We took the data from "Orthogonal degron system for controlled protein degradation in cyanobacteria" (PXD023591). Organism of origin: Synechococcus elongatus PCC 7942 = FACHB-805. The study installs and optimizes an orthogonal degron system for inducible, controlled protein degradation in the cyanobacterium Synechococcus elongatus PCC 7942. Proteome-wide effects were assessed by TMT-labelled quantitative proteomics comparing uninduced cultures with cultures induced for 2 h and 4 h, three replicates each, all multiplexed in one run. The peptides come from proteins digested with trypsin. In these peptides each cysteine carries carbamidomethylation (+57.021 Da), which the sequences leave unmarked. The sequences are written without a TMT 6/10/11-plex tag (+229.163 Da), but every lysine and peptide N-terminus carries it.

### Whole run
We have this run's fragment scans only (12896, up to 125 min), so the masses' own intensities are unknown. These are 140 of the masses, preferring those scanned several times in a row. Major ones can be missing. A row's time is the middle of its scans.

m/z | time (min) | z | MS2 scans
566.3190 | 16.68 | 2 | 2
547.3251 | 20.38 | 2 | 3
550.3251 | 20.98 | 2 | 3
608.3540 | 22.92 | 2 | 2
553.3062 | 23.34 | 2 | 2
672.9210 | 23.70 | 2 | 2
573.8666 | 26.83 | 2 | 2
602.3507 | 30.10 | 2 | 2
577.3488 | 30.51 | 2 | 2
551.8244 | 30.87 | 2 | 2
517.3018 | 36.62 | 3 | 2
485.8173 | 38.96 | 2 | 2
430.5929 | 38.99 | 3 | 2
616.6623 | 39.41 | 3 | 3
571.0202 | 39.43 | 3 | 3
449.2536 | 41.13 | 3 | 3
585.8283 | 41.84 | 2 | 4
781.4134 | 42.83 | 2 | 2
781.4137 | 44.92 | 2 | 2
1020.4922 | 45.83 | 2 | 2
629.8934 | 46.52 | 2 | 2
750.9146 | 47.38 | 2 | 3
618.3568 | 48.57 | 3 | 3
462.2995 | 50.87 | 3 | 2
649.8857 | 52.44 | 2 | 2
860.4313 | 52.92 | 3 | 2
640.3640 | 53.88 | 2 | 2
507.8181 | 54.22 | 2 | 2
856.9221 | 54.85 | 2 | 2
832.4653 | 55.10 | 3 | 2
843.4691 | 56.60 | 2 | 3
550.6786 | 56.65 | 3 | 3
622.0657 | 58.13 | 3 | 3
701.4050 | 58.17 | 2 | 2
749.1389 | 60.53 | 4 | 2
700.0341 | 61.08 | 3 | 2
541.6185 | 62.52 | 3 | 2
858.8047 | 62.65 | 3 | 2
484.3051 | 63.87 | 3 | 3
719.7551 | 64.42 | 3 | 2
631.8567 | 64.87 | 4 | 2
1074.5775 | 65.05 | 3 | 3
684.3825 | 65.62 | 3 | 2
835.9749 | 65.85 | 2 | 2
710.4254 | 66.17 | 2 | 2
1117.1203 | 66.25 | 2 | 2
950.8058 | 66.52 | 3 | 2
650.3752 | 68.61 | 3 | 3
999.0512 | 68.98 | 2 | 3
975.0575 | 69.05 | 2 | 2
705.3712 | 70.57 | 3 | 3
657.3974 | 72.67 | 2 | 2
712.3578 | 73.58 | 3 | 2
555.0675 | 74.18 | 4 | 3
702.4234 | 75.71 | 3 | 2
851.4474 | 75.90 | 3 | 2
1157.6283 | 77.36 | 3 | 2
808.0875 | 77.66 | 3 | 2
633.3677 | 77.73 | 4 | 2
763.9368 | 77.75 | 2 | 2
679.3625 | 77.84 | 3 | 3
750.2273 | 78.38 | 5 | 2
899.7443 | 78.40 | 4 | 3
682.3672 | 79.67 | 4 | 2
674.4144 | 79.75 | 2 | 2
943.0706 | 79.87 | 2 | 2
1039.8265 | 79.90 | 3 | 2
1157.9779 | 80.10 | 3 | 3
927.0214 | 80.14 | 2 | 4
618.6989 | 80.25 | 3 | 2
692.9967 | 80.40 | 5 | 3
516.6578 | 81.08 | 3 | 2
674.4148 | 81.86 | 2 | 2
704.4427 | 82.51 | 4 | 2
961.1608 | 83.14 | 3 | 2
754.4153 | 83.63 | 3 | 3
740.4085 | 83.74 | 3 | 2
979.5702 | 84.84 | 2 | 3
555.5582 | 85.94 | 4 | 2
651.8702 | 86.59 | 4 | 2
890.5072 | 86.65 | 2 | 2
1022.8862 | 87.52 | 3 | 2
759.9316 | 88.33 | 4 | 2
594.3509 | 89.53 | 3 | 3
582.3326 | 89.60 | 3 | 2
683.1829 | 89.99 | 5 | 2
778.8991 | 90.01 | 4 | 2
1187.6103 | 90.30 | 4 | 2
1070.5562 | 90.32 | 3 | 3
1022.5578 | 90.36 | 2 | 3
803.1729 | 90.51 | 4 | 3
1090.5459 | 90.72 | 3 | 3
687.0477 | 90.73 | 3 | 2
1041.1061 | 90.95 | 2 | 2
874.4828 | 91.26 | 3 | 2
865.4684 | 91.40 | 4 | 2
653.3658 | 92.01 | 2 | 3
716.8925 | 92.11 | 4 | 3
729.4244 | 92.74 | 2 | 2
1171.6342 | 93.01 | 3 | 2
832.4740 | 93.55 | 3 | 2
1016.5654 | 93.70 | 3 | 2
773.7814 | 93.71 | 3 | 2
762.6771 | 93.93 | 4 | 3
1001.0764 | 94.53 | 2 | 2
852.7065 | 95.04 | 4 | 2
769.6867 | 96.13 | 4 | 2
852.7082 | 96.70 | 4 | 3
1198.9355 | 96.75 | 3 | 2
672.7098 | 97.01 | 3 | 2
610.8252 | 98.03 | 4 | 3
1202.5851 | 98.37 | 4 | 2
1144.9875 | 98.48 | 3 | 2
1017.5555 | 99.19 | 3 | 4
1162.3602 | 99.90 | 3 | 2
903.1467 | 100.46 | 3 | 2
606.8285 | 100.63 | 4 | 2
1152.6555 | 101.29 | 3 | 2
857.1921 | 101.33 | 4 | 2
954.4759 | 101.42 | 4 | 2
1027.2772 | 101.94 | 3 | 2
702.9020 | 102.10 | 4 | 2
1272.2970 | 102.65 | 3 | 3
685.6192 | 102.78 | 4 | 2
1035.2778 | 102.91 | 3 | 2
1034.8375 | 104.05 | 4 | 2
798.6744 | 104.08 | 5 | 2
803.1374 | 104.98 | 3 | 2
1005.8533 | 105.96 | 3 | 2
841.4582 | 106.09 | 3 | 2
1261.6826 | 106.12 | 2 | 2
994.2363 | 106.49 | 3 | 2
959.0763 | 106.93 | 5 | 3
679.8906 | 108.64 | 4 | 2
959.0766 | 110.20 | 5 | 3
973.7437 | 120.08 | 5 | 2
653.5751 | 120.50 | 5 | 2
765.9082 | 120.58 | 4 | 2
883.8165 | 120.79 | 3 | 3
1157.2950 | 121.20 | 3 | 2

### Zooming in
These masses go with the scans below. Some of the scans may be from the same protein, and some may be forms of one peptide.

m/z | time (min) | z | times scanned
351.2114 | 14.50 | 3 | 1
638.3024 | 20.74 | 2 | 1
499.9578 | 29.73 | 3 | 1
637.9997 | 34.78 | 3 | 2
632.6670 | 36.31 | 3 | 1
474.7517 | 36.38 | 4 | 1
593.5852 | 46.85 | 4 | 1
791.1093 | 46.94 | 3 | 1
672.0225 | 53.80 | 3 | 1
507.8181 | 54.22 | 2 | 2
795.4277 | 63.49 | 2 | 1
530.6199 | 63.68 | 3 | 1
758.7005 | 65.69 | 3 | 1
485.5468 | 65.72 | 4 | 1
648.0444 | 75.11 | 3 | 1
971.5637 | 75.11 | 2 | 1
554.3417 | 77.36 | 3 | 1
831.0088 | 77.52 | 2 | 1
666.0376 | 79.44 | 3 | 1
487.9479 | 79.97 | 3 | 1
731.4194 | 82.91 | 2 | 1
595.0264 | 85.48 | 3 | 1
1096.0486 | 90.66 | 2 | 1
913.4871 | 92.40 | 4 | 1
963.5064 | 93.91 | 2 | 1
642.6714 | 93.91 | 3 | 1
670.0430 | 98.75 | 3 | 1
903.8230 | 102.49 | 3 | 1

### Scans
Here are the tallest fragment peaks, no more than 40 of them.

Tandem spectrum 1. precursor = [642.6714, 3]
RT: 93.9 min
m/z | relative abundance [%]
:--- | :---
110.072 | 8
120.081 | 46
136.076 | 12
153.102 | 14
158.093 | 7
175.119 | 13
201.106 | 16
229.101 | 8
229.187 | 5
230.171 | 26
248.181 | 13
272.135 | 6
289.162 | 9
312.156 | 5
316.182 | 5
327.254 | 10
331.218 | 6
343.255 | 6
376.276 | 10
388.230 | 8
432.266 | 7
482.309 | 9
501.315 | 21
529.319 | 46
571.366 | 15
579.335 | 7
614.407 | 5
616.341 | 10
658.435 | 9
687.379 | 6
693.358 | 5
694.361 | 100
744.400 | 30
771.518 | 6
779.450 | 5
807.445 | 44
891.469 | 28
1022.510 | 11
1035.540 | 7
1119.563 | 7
Fragment annotation: F immonium = 120.08 | y1-NH3 = 158.09 | y1 = 175.12 | PM-CO internal = 201.11 | PM internal = 229.10 | cleaved tag = 230.17 | y3-NH3 = 272.14 | y3 = 289.16 | b1 = 331.22 | y4 = 388.23 | b2 = 432.27 | y5 = 501.32 | b3 = 579.34 | y6 = 616.34 | y7 = 687.38 | b4 = 694.36 | y8 = 744.40 | a5 = 779.45 | b5 = 807.45 | y9 = 891.47 | y10 = 1022.51 | b7 = 1035.54 | y11 = 1119.56
Interpretation: TTFDLPMFGADLVGGR
Match confidence: 99%
Source protein: Phycocyanobilin:ferredoxin oxidoreductase (pcyA, Q8KPS9)

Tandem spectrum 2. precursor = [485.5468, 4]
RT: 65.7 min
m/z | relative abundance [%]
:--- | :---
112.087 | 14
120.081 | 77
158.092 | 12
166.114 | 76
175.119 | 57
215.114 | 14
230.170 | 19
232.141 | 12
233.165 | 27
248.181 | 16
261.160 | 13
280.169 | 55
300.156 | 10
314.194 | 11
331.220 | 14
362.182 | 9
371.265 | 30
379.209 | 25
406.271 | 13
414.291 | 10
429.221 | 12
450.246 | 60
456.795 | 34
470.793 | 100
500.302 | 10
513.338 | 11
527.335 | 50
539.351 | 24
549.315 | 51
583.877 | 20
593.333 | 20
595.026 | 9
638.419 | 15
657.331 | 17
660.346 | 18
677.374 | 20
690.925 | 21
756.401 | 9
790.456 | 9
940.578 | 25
Fragment annotation: R-NH3 immonium = 112.09 | y1-NH3 = 158.09 | y2^2 = 166.11 | y1 = 175.12 | y3-NH3^2 = 215.11 | cleaved tag = 230.17 | y4^2 = 280.17 | GEL internal = 300.16 | y2-NH3 = 314.19 | y2 = 331.22 | b6^2 = 406.27 | y3-NH3 = 429.22 | b7^2 = 470.79 | y8^2 = 500.30 | b8^2 = 527.34 | b3-NH3 = 539.35 | b9^2 = 583.88 | y10^2 = 593.33 | b4-NH3 = 638.42 | y5-NH3 = 657.33 | b11^2 = 690.93 | y6-NH3 = 756.40 | b7 = 940.58
Interpretation: RLGVVGELLVDIDRR
Match confidence: 99%
Source protein: PRC-barrel domain-containing protein (Synpcc7942_2044, Q31LJ5)

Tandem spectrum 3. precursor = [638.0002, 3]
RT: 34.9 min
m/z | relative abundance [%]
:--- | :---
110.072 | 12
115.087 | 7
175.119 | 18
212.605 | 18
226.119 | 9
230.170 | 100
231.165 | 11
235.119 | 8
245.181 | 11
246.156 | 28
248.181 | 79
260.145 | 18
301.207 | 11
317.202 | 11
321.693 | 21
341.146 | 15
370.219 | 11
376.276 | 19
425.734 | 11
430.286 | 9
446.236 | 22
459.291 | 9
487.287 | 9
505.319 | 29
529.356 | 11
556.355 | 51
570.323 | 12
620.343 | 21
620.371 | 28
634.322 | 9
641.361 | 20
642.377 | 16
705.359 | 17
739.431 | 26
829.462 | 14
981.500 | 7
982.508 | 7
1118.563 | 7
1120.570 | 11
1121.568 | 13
Fragment annotation: H immonium = 110.07 | cleaved tag = 230.17 | b1 = 301.21 | y3^2 = 321.69 | PQD internal = 341.15 | y4^2 = 370.22 | y1 = 376.28 | y5-NH3^2 = 425.73 | a2 = 459.29 | b2 = 487.29 | y2 = 505.32 | b3-CH4SO = 570.32 | b3 = 634.32 | b4-CH4SO = 641.36 | y3 = 642.38 | b4 = 705.36 | y4 = 739.43 | b7-CH4SO = 981.50 | y6 = 982.51
Interpretation: AWM[+15.9949]APQDQPHEK
Match confidence: 99%
Source protein: Photosystem II D2 protein (psbD1, P11005) (or a close relative)

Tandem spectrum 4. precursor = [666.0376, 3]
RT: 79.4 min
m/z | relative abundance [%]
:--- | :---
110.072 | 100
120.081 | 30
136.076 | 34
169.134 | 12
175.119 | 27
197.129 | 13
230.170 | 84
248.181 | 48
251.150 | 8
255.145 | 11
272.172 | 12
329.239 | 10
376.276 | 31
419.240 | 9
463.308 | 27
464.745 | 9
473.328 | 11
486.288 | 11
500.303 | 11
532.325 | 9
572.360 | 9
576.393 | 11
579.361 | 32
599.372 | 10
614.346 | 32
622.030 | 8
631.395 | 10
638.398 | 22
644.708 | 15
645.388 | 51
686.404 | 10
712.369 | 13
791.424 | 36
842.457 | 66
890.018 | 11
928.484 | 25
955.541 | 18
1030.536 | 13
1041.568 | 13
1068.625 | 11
Fragment annotation: H immonium = 110.07 | F immonium = 120.08 | y1 = 175.12 | cleaved tag = 230.17 | LH internal = 251.15 | y2-NH3 = 255.15 | y2 = 272.17 | b1 = 329.24 | y3 = 419.24 | y7^2 = 464.75 | b3 = 500.30 | y4 = 532.33 | b4 = 614.35 | y5 = 631.40 | y6 = 791.42 | b6 = 842.46 | y7 = 928.48 | b7 = 955.54 | y8 = 1041.57 | b8 = 1068.63
Interpretation: VGNNLDILHCVLFPR
Match confidence: 99%
Source protein: Phycocyanobilin:ferredoxin oxidoreductase (pcyA, Q8KPS9)

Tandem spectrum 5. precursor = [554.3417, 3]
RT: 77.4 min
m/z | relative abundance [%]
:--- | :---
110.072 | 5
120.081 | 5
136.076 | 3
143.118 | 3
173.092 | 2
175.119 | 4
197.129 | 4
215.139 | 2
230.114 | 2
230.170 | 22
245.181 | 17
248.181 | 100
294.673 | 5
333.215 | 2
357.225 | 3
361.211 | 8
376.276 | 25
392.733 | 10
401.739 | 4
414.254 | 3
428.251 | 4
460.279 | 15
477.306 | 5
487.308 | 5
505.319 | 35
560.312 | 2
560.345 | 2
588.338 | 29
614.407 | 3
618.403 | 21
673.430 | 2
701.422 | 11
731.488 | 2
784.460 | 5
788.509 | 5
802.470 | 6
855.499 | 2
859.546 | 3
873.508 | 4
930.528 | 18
Fragment annotation: TA internal = 173.09 | LT-H2O internal = 197.13 | LT internal = 215.14 | TAG internal = 230.11 | cleaved tag = 230.17 | a1 = 333.22 | b1 = 361.21 | y1 = 376.28 | b2 = 460.28 | y2-H2O = 487.31 | y2 = 505.32 | a3 = 560.35 | b3 = 588.34 | y3 = 618.40 | a4 = 673.43 | b4 = 701.42 | y4 = 731.49 | b5-H2O = 784.46 | y5 = 788.51 | b5 = 802.47 | b6-H2O = 855.50 | y6 = 859.55 | b6 = 873.51 | b7 = 930.53
Interpretation: MVQLTAGLLEK
Match confidence: 99%
Source protein: PRC-barrel domain-containing protein (Synpcc7942_2044, Q31LJ5)

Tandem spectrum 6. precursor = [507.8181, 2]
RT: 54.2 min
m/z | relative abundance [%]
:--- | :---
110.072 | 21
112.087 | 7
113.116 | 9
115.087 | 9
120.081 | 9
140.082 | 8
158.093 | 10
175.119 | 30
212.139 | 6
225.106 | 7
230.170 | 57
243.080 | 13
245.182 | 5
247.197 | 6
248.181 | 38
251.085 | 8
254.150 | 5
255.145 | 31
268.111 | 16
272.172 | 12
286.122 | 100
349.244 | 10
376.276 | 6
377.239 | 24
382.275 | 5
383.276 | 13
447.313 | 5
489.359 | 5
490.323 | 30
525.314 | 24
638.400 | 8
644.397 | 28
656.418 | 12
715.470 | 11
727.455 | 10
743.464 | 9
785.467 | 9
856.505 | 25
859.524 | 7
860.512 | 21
Fragment annotation: R-NH3 immonium = 112.09 | F immonium = 120.08 | y1-NH3 = 158.09 | y1 = 175.12 | cleaved tag = 230.17 | PGV internal = 254.15 | y2-NH3 = 255.15 | y2 = 272.17 | a1 = 349.24 | b1 = 377.24 | b2 = 490.32 | y5 = 525.31 | y6 = 638.40 | b4 = 644.40 | a5 = 715.47 | b5 = 743.46
Interpretation: FLPGVPR
Match confidence: 99%
Source protein: PRC-barrel domain-containing protein (Synpcc7942_2044, Q31LJ5)

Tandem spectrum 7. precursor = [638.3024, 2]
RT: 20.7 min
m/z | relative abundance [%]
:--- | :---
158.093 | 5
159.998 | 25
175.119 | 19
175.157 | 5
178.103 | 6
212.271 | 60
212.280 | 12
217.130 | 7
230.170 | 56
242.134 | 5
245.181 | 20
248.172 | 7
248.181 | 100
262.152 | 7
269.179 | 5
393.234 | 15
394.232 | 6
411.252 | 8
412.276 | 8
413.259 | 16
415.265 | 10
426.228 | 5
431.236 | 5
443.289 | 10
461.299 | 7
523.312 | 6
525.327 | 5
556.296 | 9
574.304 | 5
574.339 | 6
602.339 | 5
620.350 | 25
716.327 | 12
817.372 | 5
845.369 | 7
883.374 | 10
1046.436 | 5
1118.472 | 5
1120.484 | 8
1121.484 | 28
Fragment annotation: y1-NH3 = 158.09 | y1 = 175.12 | cleaved tag = 230.17 | b1 = 393.23 | y3 = 431.24 | b2 = 556.30 | b3 = 716.33 | a4 = 817.37 | b4 = 845.37 | y6 = 883.37
Interpretation: YYCEQQR
Match confidence: 90%
Source protein: Phycocyanobilin:ferredoxin oxidoreductase (pcyA, Q8KPS9)

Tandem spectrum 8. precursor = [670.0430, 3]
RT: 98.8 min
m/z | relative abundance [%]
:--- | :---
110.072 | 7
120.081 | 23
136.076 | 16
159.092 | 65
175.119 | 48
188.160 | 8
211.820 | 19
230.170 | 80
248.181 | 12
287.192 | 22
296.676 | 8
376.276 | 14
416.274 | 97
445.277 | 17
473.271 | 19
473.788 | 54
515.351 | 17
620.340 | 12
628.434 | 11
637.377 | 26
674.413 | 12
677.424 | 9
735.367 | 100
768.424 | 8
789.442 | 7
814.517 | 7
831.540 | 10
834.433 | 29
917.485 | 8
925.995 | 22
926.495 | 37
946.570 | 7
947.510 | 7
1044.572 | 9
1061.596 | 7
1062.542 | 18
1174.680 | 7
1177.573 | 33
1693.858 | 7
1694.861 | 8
Fragment annotation: F immonium = 120.08 | W immonium = 159.09 | y1 = 175.12 | cleaved tag = 230.17 | b1 = 287.19 | y4^2 = 416.27 | a2 = 445.28 | b2 = 473.27 | y5^2 = 473.79 | y2-NH3 = 515.35 | b3 = 620.34 | y3-NH3 = 628.43 | y8^2 = 637.38 | b4 = 735.37 | y10^2 = 768.42 | y4-NH3 = 814.52 | y4 = 831.54 | b5 = 834.43 | y5 = 946.57 | b6 = 947.51 | y6-NH3 = 1044.57 | y6 = 1061.60 | b7 = 1062.54 | y7 = 1174.68 | b8 = 1177.57
Interpretation: GWFDVLDDWLKR
Match confidence: 99%
Source protein: Photosystem II D2 protein (psbD1, P11005) (or a close relative)

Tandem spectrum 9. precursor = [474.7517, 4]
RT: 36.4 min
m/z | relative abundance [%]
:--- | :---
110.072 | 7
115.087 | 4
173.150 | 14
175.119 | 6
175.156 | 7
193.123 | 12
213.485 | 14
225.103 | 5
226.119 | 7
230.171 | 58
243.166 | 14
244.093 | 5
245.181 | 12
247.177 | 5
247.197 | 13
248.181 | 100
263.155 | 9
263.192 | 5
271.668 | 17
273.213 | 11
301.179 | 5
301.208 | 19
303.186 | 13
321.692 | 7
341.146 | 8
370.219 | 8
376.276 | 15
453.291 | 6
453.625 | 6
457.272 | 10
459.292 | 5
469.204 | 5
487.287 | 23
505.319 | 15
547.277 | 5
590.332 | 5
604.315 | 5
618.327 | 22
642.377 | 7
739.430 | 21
Relative to scan 3, this peptide measures about 16.00 Da lighter. The peaks in common include scan 3's b1, b2, y1, y2, y3, y3^2, y4 and y4^2. Moved by the same mass: that scan's b3 to 618.33.
Fragment annotation: H immonium = 110.07 | cleaved tag = 230.17 | a1 = 273.21 | b1 = 301.21 | y3^2 = 321.69 | PQD internal = 341.15 | y4^2 = 370.22 | y1 = 376.28 | a2 = 459.29 | PQDQ internal = 469.20 | b2 = 487.29 | y2 = 505.32 | y7-NH3^2 = 547.28 | a3 = 590.33 | y8^2 = 604.32 | b3 = 618.33 | y3 = 642.38 | y4 = 739.43
Interpretation: AWMAPQDQPHEK
Match confidence: 99%
Source protein: Photosystem II D2 protein (psbD1, P11005) (or a close relative)

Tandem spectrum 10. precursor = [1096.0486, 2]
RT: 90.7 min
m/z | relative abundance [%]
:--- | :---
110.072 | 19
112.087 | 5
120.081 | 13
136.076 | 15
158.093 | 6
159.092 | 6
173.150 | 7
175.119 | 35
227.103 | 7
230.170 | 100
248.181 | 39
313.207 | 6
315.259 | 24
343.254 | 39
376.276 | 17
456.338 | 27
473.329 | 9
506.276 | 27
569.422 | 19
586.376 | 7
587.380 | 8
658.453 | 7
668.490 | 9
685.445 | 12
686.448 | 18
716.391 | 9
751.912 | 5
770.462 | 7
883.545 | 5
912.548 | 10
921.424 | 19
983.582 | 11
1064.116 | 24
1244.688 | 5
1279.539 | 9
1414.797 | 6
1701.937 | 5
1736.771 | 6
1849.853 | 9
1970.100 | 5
Fragment annotation: R-NH3 immonium = 112.09 | y1-NH3 = 158.09 | W immonium = 159.09 | y1 = 175.12 | cleaved tag = 230.17 | a1 = 315.26 | b1 = 343.25 | b2 = 456.34 | y4 = 506.28 | b3 = 569.42 | b4 = 668.49 | y7 = 921.42 | y10 = 1279.54
Interpretation: ILLVEDNEDNWDMLSR
Match confidence: 99%
Source protein: Uncharacterized protein SEM0033 (SEM0033, Q8GJK8)

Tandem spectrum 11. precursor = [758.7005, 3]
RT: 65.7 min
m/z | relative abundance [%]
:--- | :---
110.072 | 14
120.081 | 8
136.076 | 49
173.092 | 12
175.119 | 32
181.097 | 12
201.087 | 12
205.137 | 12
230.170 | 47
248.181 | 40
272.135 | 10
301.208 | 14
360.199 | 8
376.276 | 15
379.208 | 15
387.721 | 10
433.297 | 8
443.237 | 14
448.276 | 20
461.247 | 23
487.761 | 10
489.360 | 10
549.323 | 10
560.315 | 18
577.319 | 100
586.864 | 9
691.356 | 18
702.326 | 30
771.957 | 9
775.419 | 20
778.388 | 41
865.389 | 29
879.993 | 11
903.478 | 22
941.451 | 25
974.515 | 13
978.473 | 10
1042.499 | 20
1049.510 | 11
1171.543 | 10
Fragment annotation: F immonium = 120.08 | Y immonium = 136.08 | TA internal = 173.09 | y1 = 175.12 | AE internal = 201.09 | cleaved tag = 230.17 | y2-NH3 = 272.14 | b1 = 301.21 | y3 = 360.20 | y4-H2O = 443.24 | b2 = 448.28 | y4 = 461.25 | a3 = 549.32 | y5 = 560.32 | b3 = 577.32 | y6 = 691.36 | b5 = 775.42 | y7 = 778.39 | b6 = 903.48 | y8 = 941.45 | b7 = 974.52 | y9 = 1042.50 | y10 = 1171.54
Interpretation: AFEPTQAEETYSMVTANR
Match confidence: 99%
Source protein: Photosystem II D2 protein (psbD1, P11005) (or a close relative)
Probable co-eluting peptide: NDNEYLAVQTDQIEGEREIVIK (4+, m/z 759.41): y1 = 376.28 | y2 = 489.36 | b4 = 702.33 | b5 = 865.39 | b6 = 978.47 | b7 = 1049.51

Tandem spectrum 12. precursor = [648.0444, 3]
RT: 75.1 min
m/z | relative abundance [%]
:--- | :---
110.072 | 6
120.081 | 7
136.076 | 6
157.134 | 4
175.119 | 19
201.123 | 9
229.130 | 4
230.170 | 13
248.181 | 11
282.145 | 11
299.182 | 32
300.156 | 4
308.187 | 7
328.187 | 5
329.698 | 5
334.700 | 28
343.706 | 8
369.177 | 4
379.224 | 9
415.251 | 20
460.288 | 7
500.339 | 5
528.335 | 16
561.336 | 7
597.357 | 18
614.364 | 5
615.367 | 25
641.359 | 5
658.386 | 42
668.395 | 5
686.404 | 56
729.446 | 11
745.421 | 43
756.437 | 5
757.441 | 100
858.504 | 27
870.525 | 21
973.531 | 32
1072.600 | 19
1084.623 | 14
Fragment annotation: y1 = 175.12 | IS internal = 201.12 | y2-NH3 = 229.13 | cleaved tag = 230.17 | PTT-H2O internal = 282.15 | PTT internal = 300.16 | IVD internal = 328.19 | y6^2 = 329.70 | b2 = 415.25 | y4 = 460.29 | a3 = 500.34 | b3 = 528.34 | y5 = 561.34 | b4-H2O = 597.36 | b4 = 615.37 | y6-NH3 = 641.36 | y6 = 658.39 | b5-H2O = 668.40 | b5 = 686.40 | a6 = 729.45 | y7 = 745.42 | b6 = 757.44 | y8 = 858.50 | b7 = 870.53 | y9 = 973.53 | y10 = 1072.60 | b9 = 1084.62
Interpretation: GQISAAIVDLSPTTIAR
Match confidence: 99%
Source protein: Phycocyanobilin:ferredoxin oxidoreductase (pcyA, Q8KPS9)

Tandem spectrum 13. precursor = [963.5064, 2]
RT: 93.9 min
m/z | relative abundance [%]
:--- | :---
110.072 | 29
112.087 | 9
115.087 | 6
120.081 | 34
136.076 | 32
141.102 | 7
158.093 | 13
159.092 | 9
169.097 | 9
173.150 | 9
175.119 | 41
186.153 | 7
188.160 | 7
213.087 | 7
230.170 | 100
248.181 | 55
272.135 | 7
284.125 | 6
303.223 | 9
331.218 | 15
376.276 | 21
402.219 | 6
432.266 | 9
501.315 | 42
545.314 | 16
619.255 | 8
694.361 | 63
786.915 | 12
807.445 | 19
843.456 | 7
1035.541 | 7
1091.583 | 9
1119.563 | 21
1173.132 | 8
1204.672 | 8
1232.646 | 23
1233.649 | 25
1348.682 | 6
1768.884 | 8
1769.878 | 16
Same neutral mass as scan 1, at another charge and at about the same time. Recurring here: that scan's b1, b2, b4, b5, b7, y1, y5 and y11.
Fragment annotation: R-NH3 immonium = 112.09 | F immonium = 120.08 | y1-NH3 = 158.09 | y1 = 175.12 | cleaved tag = 230.17 | y3-NH3 = 272.14 | a1 = 303.22 | b1 = 331.22 | b2 = 432.27 | y5 = 501.32 | PMFGAD internal = 619.26 | b4 = 694.36 | b5 = 807.45 | b7 = 1035.54 | y11 = 1119.56 | y12 = 1232.65 | y12 isotope = 1233.65
Interpretation: TTFDLPMFGADLVGGR
Match confidence: 90%
Source protein: Phycocyanobilin:ferredoxin oxidoreductase (pcyA, Q8KPS9)

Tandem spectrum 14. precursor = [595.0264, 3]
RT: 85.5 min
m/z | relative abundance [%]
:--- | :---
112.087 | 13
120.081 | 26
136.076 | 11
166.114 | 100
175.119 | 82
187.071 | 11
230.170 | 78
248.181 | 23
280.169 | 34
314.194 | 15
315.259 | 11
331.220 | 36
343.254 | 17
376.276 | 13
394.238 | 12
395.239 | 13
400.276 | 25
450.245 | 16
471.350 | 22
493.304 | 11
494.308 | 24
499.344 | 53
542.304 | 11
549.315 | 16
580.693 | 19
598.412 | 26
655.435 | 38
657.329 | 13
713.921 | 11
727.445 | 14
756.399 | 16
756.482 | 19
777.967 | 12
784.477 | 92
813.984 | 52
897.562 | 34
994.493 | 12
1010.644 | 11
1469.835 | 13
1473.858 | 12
Compared with scan 2, this peptide measures about 156.10 Da lighter. Recurring here: that scan's y1, y2, y2^2 and y4^2. Moved by the same mass: that scan's b7 to 784.48 (b6 here).
Fragment annotation: R-NH3 immonium = 112.09 | y2^2 = 166.11 | y1 = 175.12 | GE internal = 187.07 | cleaved tag = 230.17 | y4^2 = 280.17 | y2-NH3 = 314.19 | a1 = 315.26 | y2 = 331.22 | b1 = 343.25 | b2 = 400.28 | a3 = 471.35 | b3 = 499.34 | y4-NH3 = 542.30 | b4 = 598.41 | b5 = 655.44 | y5-NH3 = 657.33 | y6-NH3 = 756.40 | a6 = 756.48 | b6 = 784.48 | b7 = 897.56 | b8 = 1010.64
Interpretation: LGVVGELLVDIDRR
Match confidence: 99%
Source protein: PRC-barrel domain-containing protein (Synpcc7942_2044, Q31LJ5)

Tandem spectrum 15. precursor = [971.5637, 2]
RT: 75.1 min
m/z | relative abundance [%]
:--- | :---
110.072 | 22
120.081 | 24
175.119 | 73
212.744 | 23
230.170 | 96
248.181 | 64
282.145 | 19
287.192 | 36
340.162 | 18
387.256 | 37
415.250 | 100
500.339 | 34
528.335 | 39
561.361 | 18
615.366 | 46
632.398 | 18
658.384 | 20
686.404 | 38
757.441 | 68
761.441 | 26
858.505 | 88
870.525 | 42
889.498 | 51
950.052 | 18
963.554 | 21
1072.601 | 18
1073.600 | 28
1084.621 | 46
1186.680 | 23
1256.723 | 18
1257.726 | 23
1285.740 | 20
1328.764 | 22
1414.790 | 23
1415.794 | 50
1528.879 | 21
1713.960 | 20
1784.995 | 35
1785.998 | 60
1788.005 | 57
The same neutral mass as scan 12, in a different charge state and at about the same time. The peaks in common include that scan's b5, b6, b7, b9, y1, y6, y8 and y10.
Fragment annotation: y1 = 175.12 | cleaved tag = 230.17 | b1 = 287.19 | a2 = 387.26 | b2 = 415.25 | a3 = 500.34 | b3 = 528.34 | b4 = 615.37 | y6 = 658.38 | b5 = 686.40 | b6 = 757.44 | y8 = 858.51 | b7 = 870.53 | y10 = 1072.60 | b9 = 1084.62 | y12 = 1256.72 | y12 isotope = 1257.73 | y14 = 1414.79
Interpretation: GQISAAIVDLSPTTIAR
Match confidence: 99%
Source protein: Phycocyanobilin:ferredoxin oxidoreductase (pcyA, Q8KPS9)

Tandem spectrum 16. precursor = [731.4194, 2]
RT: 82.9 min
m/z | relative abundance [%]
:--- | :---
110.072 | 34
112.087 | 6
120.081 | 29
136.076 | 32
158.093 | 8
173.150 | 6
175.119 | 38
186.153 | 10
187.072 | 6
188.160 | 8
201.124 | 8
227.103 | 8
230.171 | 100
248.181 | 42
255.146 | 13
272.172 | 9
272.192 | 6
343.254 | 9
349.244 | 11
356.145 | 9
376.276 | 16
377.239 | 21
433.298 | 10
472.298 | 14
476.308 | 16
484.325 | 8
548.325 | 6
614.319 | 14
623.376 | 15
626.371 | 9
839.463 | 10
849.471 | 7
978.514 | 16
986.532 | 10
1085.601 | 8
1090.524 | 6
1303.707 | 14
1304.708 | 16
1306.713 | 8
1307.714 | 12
Fragment annotation: R-NH3 immonium = 112.09 | F immonium = 120.08 | y1-NH3 = 158.09 | y1 = 175.12 | cleaved tag = 230.17 | y2-NH3 = 255.15 | y2 = 272.17 | a1 = 349.24 | PEE internal = 356.15 | b1 = 377.24 | b2 = 476.31 | y4 = 484.33 | b3 = 623.38 | y7 = 839.46 | b5 = 849.47 | b6 = 978.51 | y8 = 986.53 | y9 = 1085.60
Interpretation: FVFPEEVLPR
Match confidence: 99%
Source protein: Photosystem II D2 protein (psbD1, P11005) (or a close relative)

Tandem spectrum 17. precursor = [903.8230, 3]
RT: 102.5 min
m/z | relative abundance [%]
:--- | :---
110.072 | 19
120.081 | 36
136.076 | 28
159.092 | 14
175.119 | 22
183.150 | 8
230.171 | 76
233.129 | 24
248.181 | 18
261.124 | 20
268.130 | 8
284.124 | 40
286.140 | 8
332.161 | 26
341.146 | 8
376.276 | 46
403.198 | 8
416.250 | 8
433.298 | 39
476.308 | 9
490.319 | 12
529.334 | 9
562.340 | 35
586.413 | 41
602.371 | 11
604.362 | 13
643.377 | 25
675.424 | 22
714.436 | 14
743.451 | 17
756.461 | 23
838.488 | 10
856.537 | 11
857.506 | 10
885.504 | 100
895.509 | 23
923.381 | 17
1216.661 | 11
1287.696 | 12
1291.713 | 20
Fragment annotation: Y immonium = 136.08 | W immonium = 159.09 | cleaved tag = 230.17 | PY-CO internal = 233.13 | PY internal = 261.12 | PAD internal = 284.12 | DLG internal = 286.14 | PYA internal = 332.16 | y1 = 376.28 | PYAA internal = 403.20 | b1 = 416.25 | y2 = 433.30 | b2 = 529.33 | y3 = 562.34 | b3 = 643.38 | y4 = 675.42 | b4 = 756.46 | y5 = 838.49 | a5 = 857.51 | b5 = 885.50 | y6 = 895.51 | b8 = 1216.66 | b9 = 1287.70 | y10 = 1291.71
Interpretation: WLNLEPYAAMPADLGYIEGK
Match confidence: 99%
Source protein: Phycocyanobilin:ferredoxin oxidoreductase (pcyA, Q8KPS9)

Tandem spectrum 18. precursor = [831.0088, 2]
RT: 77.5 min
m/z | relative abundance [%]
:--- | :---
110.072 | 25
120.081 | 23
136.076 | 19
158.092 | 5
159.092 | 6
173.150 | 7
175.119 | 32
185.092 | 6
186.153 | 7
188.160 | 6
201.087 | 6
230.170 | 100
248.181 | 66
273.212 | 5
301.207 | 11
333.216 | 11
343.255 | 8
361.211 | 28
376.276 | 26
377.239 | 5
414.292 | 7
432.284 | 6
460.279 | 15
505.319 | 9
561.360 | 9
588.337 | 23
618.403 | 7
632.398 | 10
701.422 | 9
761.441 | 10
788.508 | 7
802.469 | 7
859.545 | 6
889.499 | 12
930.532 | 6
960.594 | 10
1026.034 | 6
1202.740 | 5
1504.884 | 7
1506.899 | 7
Same neutral mass as scan 5, in a different charge state and at about the same time. The peaks in common include that scan's b4, b5, b7, y1, y2, y3, y5 and y6.
Fragment annotation: cleaved tag = 230.17 | a1 = 333.22 | b1 = 361.21 | y1 = 376.28 | a2 = 432.28 | b2 = 460.28 | y2 = 505.32 | b3 = 588.34 | y3 = 618.40 | b4 = 701.42 | y5 = 788.51 | b5 = 802.47 | y6 = 859.55 | b7 = 930.53 | y7 = 960.59
Interpretation: MVQLTAGLLEK
Match confidence: 99%
Source protein: PRC-barrel domain-containing protein (Synpcc7942_2044, Q31LJ5)

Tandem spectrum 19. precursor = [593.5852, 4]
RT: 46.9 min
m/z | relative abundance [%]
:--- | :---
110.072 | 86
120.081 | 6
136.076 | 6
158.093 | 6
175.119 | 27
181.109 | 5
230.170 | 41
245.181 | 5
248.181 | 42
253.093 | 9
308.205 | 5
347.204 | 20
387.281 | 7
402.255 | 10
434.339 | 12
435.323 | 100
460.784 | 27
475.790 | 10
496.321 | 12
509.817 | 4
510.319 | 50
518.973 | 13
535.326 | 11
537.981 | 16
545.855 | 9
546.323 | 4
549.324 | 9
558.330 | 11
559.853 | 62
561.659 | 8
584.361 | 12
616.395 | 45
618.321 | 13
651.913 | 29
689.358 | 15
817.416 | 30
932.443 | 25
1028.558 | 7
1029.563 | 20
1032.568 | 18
Fragment annotation: H immonium = 110.07 | F immonium = 120.08 | y1-NH3 = 158.09 | y1 = 175.12 | cleaved tag = 230.17 | HD internal = 253.09 | y3 = 347.20 | b4^2 = 460.78 | b5^2 = 510.32 | b10^3 = 518.97 | b11^3 = 537.98 | b6^2 = 559.85 | b12^3 = 561.66 | b7^2 = 616.40 | y6 = 618.32 | b8^2 = 651.91 | y7 = 689.36 | y9 = 817.42 | y10 = 932.44
Interpretation: KGFEVVLAHDGAAGVDTAR
Match confidence: 99%
Source protein: Uncharacterized protein SEM0033 (SEM0033, Q8GJK8)

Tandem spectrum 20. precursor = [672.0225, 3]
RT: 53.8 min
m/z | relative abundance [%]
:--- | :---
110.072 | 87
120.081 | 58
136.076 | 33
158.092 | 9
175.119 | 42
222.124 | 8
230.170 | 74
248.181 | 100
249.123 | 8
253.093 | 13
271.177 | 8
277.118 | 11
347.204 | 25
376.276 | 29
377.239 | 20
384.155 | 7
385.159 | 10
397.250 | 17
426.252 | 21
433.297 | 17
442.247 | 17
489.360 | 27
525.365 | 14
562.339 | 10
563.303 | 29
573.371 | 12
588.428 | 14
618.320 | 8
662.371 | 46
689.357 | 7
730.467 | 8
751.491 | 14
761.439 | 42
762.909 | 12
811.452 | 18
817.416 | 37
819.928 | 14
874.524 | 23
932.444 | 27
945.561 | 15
Against scan 19, the neutral mass is about 357.27 Da lighter. Recurring here: scan 19's y1, y3, y6, y7, y9 and y10.
Fragment annotation: H immonium = 110.07 | F immonium = 120.08 | y1-NH3 = 158.09 | y1 = 175.12 | cleaved tag = 230.17 | FE-CO internal = 249.12 | HD internal = 253.09 | FE internal = 277.12 | y3 = 347.20 | b3 = 563.30 | y6 = 618.32 | b4 = 662.37 | y7 = 689.36 | b5 = 761.44 | y9 = 817.42 | b6 = 874.52 | y10 = 932.44 | b7 = 945.56
Interpretation: GFEVVLAHDGAAGVDTAR
Match confidence: 98%
Source protein: Uncharacterized protein SEM0033 (SEM0033, Q8GJK8)

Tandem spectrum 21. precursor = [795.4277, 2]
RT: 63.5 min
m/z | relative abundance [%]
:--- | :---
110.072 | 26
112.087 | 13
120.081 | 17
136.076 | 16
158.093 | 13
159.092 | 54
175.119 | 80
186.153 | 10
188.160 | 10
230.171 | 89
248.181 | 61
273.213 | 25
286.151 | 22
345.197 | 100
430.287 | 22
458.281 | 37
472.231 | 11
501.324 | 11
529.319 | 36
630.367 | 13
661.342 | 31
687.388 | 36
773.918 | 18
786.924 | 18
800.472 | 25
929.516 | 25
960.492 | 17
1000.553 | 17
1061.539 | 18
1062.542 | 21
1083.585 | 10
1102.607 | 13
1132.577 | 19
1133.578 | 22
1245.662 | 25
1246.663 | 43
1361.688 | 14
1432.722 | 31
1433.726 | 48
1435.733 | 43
Fragment annotation: R-NH3 immonium = 112.09 | y1-NH3 = 158.09 | W immonium = 159.09 | y1 = 175.12 | cleaved tag = 230.17 | y2-NH3 = 286.15 | b1 = 345.20 | a2 = 430.29 | b2 = 458.28 | y3-NH3 = 472.23 | a3 = 501.32 | b3 = 529.32 | b4 = 630.37 | y5 = 661.34 | b5 = 687.39 | b6 = 800.47 | b7 = 929.52 | y8 = 960.49 | b8 = 1000.55 | y9 = 1061.54 | y9 isotope = 1062.54 | b9-H2O = 1083.59 | y10 = 1132.58 | y10 isotope = 1133.58 | y11 = 1245.66
Interpretation: DLATGIEATWQR
Match confidence: 99%
Source protein: Phycocyanobilin:ferredoxin oxidoreductase (pcyA, Q8KPS9)

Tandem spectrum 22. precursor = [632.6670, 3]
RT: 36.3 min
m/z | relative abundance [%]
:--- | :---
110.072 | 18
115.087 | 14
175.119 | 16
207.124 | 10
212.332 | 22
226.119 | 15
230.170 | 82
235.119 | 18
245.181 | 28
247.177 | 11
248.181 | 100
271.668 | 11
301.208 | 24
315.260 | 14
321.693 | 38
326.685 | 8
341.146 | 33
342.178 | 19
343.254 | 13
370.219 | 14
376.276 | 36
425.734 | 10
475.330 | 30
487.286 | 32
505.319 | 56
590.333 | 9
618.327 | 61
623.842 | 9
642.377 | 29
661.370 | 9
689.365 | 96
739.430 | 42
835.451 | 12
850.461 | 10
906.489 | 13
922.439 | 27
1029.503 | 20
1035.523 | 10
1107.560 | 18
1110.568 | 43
The same neutral mass as scan 9, in a different charge state and at about the same time. The peaks in common include scan 9's b2, b3, y1, y2, y3, y3^2, y4 and y4^2.
Fragment annotation: H immonium = 110.07 | PH-CO internal = 207.12 | PQ internal = 226.12 | cleaved tag = 230.17 | PH internal = 235.12 | b1 = 301.21 | y3^2 = 321.69 | PQD internal = 341.15 | y4^2 = 370.22 | y1 = 376.28 | y5-NH3^2 = 425.73 | b2 = 487.29 | y2 = 505.32 | a3 = 590.33 | b3 = 618.33 | y3 = 642.38 | a4 = 661.37 | b4 = 689.37 | y4 = 739.43 | y5-NH3 = 850.46 | b7 = 1029.50 | y7 = 1110.57
Interpretation: AWMAPQDQPHEK
Match confidence: 99%
Source protein: Photosystem II D2 protein (psbD1, P11005) (or a close relative)

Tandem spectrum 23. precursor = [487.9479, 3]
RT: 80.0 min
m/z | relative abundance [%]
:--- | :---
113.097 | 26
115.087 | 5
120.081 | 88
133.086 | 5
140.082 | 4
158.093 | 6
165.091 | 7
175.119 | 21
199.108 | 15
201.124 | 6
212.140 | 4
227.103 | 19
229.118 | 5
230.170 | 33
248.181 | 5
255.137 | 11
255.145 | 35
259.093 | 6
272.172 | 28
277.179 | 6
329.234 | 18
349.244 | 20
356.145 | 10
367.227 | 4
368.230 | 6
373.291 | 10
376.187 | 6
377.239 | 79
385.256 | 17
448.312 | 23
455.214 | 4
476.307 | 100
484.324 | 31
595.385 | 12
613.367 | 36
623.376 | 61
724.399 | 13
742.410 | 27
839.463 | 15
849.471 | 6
The same neutral mass as scan 16, at another charge, but 3 min earlier. Shared peaks include that scan's b1, b2, b3, b5, y1, y2, y4 and y7.
Fragment annotation: F immonium = 120.08 | y1-NH3 = 158.09 | y1 = 175.12 | PE-CO internal = 199.11 | EV-CO internal = 201.12 | PE internal = 227.10 | EV internal = 229.12 | cleaved tag = 230.17 | y2-NH3 = 255.15 | EE internal = 259.09 | y2 = 272.17 | a1 = 349.24 | PEE internal = 356.15 | y3-NH3 = 368.23 | b1 = 377.24 | y3 = 385.26 | a2 = 448.31 | PEEV internal = 455.21 | b2 = 476.31 | y4 = 484.32 | a3 = 595.39 | y5 = 613.37 | b3 = 623.38 | y6-H2O = 724.40 | y6 = 742.41 | y7 = 839.46 | b5 = 849.47
Interpretation: FVFPEEVLPR
Match confidence: 99%
Source protein: Photosystem II D2 protein (psbD1, P11005) (or a close relative)

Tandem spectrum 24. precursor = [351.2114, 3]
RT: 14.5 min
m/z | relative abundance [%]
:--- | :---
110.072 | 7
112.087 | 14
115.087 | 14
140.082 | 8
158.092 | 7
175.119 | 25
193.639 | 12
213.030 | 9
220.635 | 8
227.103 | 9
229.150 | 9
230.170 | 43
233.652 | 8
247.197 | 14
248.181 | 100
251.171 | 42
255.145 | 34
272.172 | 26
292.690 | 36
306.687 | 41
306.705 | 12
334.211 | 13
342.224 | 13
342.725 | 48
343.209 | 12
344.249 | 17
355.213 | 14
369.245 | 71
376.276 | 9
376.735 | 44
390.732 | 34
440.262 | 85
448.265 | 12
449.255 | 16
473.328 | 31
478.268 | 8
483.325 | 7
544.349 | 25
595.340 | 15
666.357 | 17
Fragment annotation: R-NH3 immonium = 112.09 | y1-NH3 = 158.09 | y1 = 175.12 | b1^2 = 193.64 | y4^2 = 220.64 | cleaved tag = 230.17 | b2-NH3^2 = 233.65 | y2-NH3 = 255.15 | y2 = 272.17 | b3^2 = 306.69 | y3 = 343.21 | b4^2 = 355.21 | b5^2 = 390.73 | y4 = 440.26 | b2 = 483.33 | b3-NH3 = 595.34 | y6 = 666.36
Interpretation: RPEPAPR
Match confidence: 99%
Source protein: PRC-barrel domain-containing protein (Synpcc7942_2044, Q31LJ5) (or a close relative)

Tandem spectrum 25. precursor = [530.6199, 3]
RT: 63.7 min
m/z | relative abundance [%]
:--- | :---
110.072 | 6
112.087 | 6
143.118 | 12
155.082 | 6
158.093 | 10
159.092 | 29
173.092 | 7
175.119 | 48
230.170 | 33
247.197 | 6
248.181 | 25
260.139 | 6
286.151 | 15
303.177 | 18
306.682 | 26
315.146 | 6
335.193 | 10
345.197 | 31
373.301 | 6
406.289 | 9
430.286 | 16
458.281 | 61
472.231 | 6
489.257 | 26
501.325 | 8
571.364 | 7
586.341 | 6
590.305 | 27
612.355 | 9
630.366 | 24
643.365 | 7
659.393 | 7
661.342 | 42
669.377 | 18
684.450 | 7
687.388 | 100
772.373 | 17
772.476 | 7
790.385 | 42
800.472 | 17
The same neutral mass as scan 21, in a different charge state and at about the same time. Shared peaks include scan 21's b1, b2, b4, b5, b6, y1 and y5.
Fragment annotation: R-NH3 immonium = 112.09 | AT-H2O internal = 155.08 | y1-NH3 = 158.09 | W immonium = 159.09 | AT internal = 173.09 | y1 = 175.12 | cleaved tag = 230.17 | y2-NH3 = 286.15 | y2 = 303.18 | WQ internal = 315.15 | b1 = 345.20 | a2 = 430.29 | b2 = 458.28 | y3-NH3 = 472.23 | y3 = 489.26 | a3 = 501.33 | y4 = 590.31 | b4-H2O = 612.36 | b4 = 630.37 | a5 = 659.39 | y5 = 661.34 | b5-H2O = 669.38 | b5 = 687.39 | y6-H2O = 772.37 | a6 = 772.48 | y6 = 790.39 | b6 = 800.47
Interpretation: DLATGIEATWQR
Match confidence: 99%
Source protein: Phycocyanobilin:ferredoxin oxidoreductase (pcyA, Q8KPS9)

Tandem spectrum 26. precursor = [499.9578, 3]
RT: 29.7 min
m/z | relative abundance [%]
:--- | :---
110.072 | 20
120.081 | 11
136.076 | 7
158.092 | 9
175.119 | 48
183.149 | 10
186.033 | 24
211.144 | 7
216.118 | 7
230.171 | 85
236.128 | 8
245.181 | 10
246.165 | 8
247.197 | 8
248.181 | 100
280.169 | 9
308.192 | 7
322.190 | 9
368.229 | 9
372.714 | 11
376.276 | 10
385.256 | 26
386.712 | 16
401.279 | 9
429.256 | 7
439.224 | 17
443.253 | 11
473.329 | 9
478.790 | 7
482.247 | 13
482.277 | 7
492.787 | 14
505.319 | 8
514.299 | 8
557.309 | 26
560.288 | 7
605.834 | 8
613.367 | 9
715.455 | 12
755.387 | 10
Fragment annotation: y1-NH3 = 158.09 | y1 = 175.12 | cleaved tag = 230.17 | b3^2 = 322.19 | y3-NH3 = 368.23 | y3 = 385.26 | b4^2 = 386.71 | b5^2 = 443.25 | b6^2 = 492.79 | y4 = 514.30 | b7^2 = 557.31 | b8^2 = 605.83 | y5 = 613.37 | b4-NH3 = 755.39
Interpretation: RQEELVEPLR
Match confidence: 99%
Source protein: PRC-barrel domain-containing protein (Synpcc7942_2044, Q31LJ5)

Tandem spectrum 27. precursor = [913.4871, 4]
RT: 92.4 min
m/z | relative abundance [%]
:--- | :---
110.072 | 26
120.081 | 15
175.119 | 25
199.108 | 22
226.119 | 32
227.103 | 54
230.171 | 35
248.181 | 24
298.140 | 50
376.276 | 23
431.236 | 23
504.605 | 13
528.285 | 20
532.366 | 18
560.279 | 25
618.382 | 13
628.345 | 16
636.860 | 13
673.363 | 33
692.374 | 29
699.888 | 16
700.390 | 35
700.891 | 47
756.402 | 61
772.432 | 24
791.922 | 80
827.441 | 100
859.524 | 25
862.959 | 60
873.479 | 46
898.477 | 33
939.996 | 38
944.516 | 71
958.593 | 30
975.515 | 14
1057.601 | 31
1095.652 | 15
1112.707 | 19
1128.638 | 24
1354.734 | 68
Fragment annotation: H immonium = 110.07 | F immonium = 120.08 | y1 = 175.12 | PE-CO internal = 199.11 | PE internal = 227.10 | cleaved tag = 230.17 | PEA internal = 298.14 | y3 = 431.24 | y4 = 560.28 | b4 = 618.38 | b9^2 = 628.35 | y5 = 673.36 | b10^2 = 692.37 | b11^2 = 756.40 | y6 = 772.43 | b12^2 = 791.92 | b13^2 = 827.44 | b6 = 859.52 | b14^2 = 862.96 | y7 = 873.48 | b15^2 = 898.48 | b16-H2O^2 = 940.00 | y8 = 944.52 | b7 = 958.59 | b17-H2O^2 = 975.52 | y9 = 1057.60 | b8 = 1095.65 | y10 = 1128.64 | y12 = 1354.73
Interpretation: ALGFLQVHCQQAAAATALTDPEAIATVLEQQR
Match confidence: 99%
Source protein: Phycocyanobilin:ferredoxin oxidoreductase (pcyA, Q8KPS9)

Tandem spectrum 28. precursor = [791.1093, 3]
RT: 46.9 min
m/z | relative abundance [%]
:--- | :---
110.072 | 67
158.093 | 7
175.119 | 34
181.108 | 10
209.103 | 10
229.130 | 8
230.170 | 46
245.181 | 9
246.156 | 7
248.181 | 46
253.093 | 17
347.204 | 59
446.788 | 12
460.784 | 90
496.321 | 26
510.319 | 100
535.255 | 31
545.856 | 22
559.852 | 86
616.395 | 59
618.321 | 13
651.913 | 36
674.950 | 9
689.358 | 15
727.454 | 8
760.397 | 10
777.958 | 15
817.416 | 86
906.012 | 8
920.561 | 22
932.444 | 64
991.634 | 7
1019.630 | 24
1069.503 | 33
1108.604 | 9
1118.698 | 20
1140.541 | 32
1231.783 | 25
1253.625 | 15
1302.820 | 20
The same neutral mass as scan 19, in a different charge state and at about the same time. The peaks in common include scan 19's b7^2, b8^2, y1, y3, y6, y7, y9 and y10.
Fragment annotation: H immonium = 110.07 | y1-NH3 = 158.09 | y1 = 175.12 | AH-CO internal = 181.11 | AH internal = 209.10 | y2-NH3 = 229.13 | cleaved tag = 230.17 | y2 = 246.16 | HD internal = 253.09 | y3 = 347.20 | b4^2 = 460.78 | b5^2 = 510.32 | y11^2 = 535.26 | b6^2 = 559.85 | b7^2 = 616.40 | y6 = 618.32 | b8^2 = 651.91 | y7 = 689.36 | y8 = 760.40 | b10^2 = 777.96 | y9 = 817.42 | b14^2 = 906.01 | b4 = 920.56 | y10 = 932.44 | a5 = 991.63 | b5 = 1019.63 | y11 = 1069.50 | b6 = 1118.70 | y12 = 1140.54 | b7 = 1231.78 | y13 = 1253.63 | b8 = 1302.82
Interpretation: KGFEVVLAHDGAAGVDTAR
Match confidence: 99%
Source protein: Uncharacterized protein SEM0033 (SEM0033, Q8GJK8)

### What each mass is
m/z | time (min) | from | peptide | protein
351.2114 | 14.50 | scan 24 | RPEPAPR | PRC-barrel domain-containing protein (Q31LJ5) (or a close relative)
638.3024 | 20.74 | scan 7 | YYCEQQR | pcyA
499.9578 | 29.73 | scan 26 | RQEELVEPLR | PRC-barrel domain-containing protein (Q31LJ5)
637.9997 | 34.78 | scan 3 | AWM[+15.9949]APQDQPHEK | psbD1 (or a close relative)
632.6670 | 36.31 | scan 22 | AWMAPQDQPHEK | psbD1 (or a close relative)
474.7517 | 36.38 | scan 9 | AWMAPQDQPHEK | psbD1 (or a close relative)
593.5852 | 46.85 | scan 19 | KGFEVVLAHDGAAGVDTAR | Uncharacterized protein SEM0033 (Q8GJK8)
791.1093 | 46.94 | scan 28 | KGFEVVLAHDGAAGVDTAR | Uncharacterized protein SEM0033 (Q8GJK8)
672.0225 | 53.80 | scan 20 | GFEVVLAHDGAAGVDTAR | Uncharacterized protein SEM0033 (Q8GJK8)
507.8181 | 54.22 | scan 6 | FLPGVPR | PRC-barrel domain-containing protein (Q31LJ5)
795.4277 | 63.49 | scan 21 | DLATGIEATWQR | pcyA
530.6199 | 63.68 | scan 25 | DLATGIEATWQR | pcyA
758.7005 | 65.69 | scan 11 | AFEPTQAEETYSMVTANR | psbD1 (or a close relative)
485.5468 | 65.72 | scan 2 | RLGVVGELLVDIDRR | PRC-barrel domain-containing protein (Q31LJ5)
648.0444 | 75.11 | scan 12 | GQISAAIVDLSPTTIAR | pcyA
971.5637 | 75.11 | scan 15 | GQISAAIVDLSPTTIAR | pcyA
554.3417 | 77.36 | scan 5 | MVQLTAGLLEK | PRC-barrel domain-containing protein (Q31LJ5)
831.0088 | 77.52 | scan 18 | MVQLTAGLLEK | PRC-barrel domain-containing protein (Q31LJ5)
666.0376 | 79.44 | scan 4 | VGNNLDILHCVLFPR | pcyA
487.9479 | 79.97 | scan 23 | FVFPEEVLPR | psbD1 (or a close relative)
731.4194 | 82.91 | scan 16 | FVFPEEVLPR | psbD1 (or a close relative)
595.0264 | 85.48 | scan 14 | LGVVGELLVDIDRR | PRC-barrel domain-containing protein (Q31LJ5)
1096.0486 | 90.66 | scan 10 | ILLVEDNEDNWDMLSR | Uncharacterized protein SEM0033 (Q8GJK8)
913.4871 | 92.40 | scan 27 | ALGFLQVHCQQAAAATALTDPEAIATVLEQQR | pcyA
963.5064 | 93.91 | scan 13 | TTFDLPMFGADLVGGR | pcyA
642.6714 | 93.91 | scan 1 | TTFDLPMFGADLVGGR | pcyA
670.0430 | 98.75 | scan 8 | GWFDVLDDWLKR | psbD1 (or a close relative)
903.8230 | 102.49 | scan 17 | WLNLEPYAAMPADLGYIEGK | pcyA

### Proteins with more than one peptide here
- Scans 1, 4, 7, 12, 13, 15, 17, 21, 25 and 27: 7 peptides of Phycocyanobilin:ferredoxin oxidoreductase (pcyA, Q8KPS9). These scans cover residues 19-50, 78-125 and 178-216 of its 248 residues.
- Scans 2, 5, 6, 14, 18, 24 and 26: 6 peptides of PRC-barrel domain-containing protein (Synpcc7942_2044, Q31LJ5). These scans cover residues 25-39, 54-60, 168-178, 228-237 and 285-291 of its 337 residues. 1 of the peptides could also come from a close relative.
- Scans 3, 8, 9, 11, 16, 22 and 23: 4 peptides of Photosystem II D2 protein (psbD1, P11005). These scans cover residues 13-24, 234-251 and 327-348 of its 352 residues. Each could also come from a close relative.
- Scans 10, 19, 20 and 28: 3 peptides of Uncharacterized protein SEM0033 (SEM0033, Q8GJK8). These scans cover residues 9-24 and 29-47 of its 126 residues.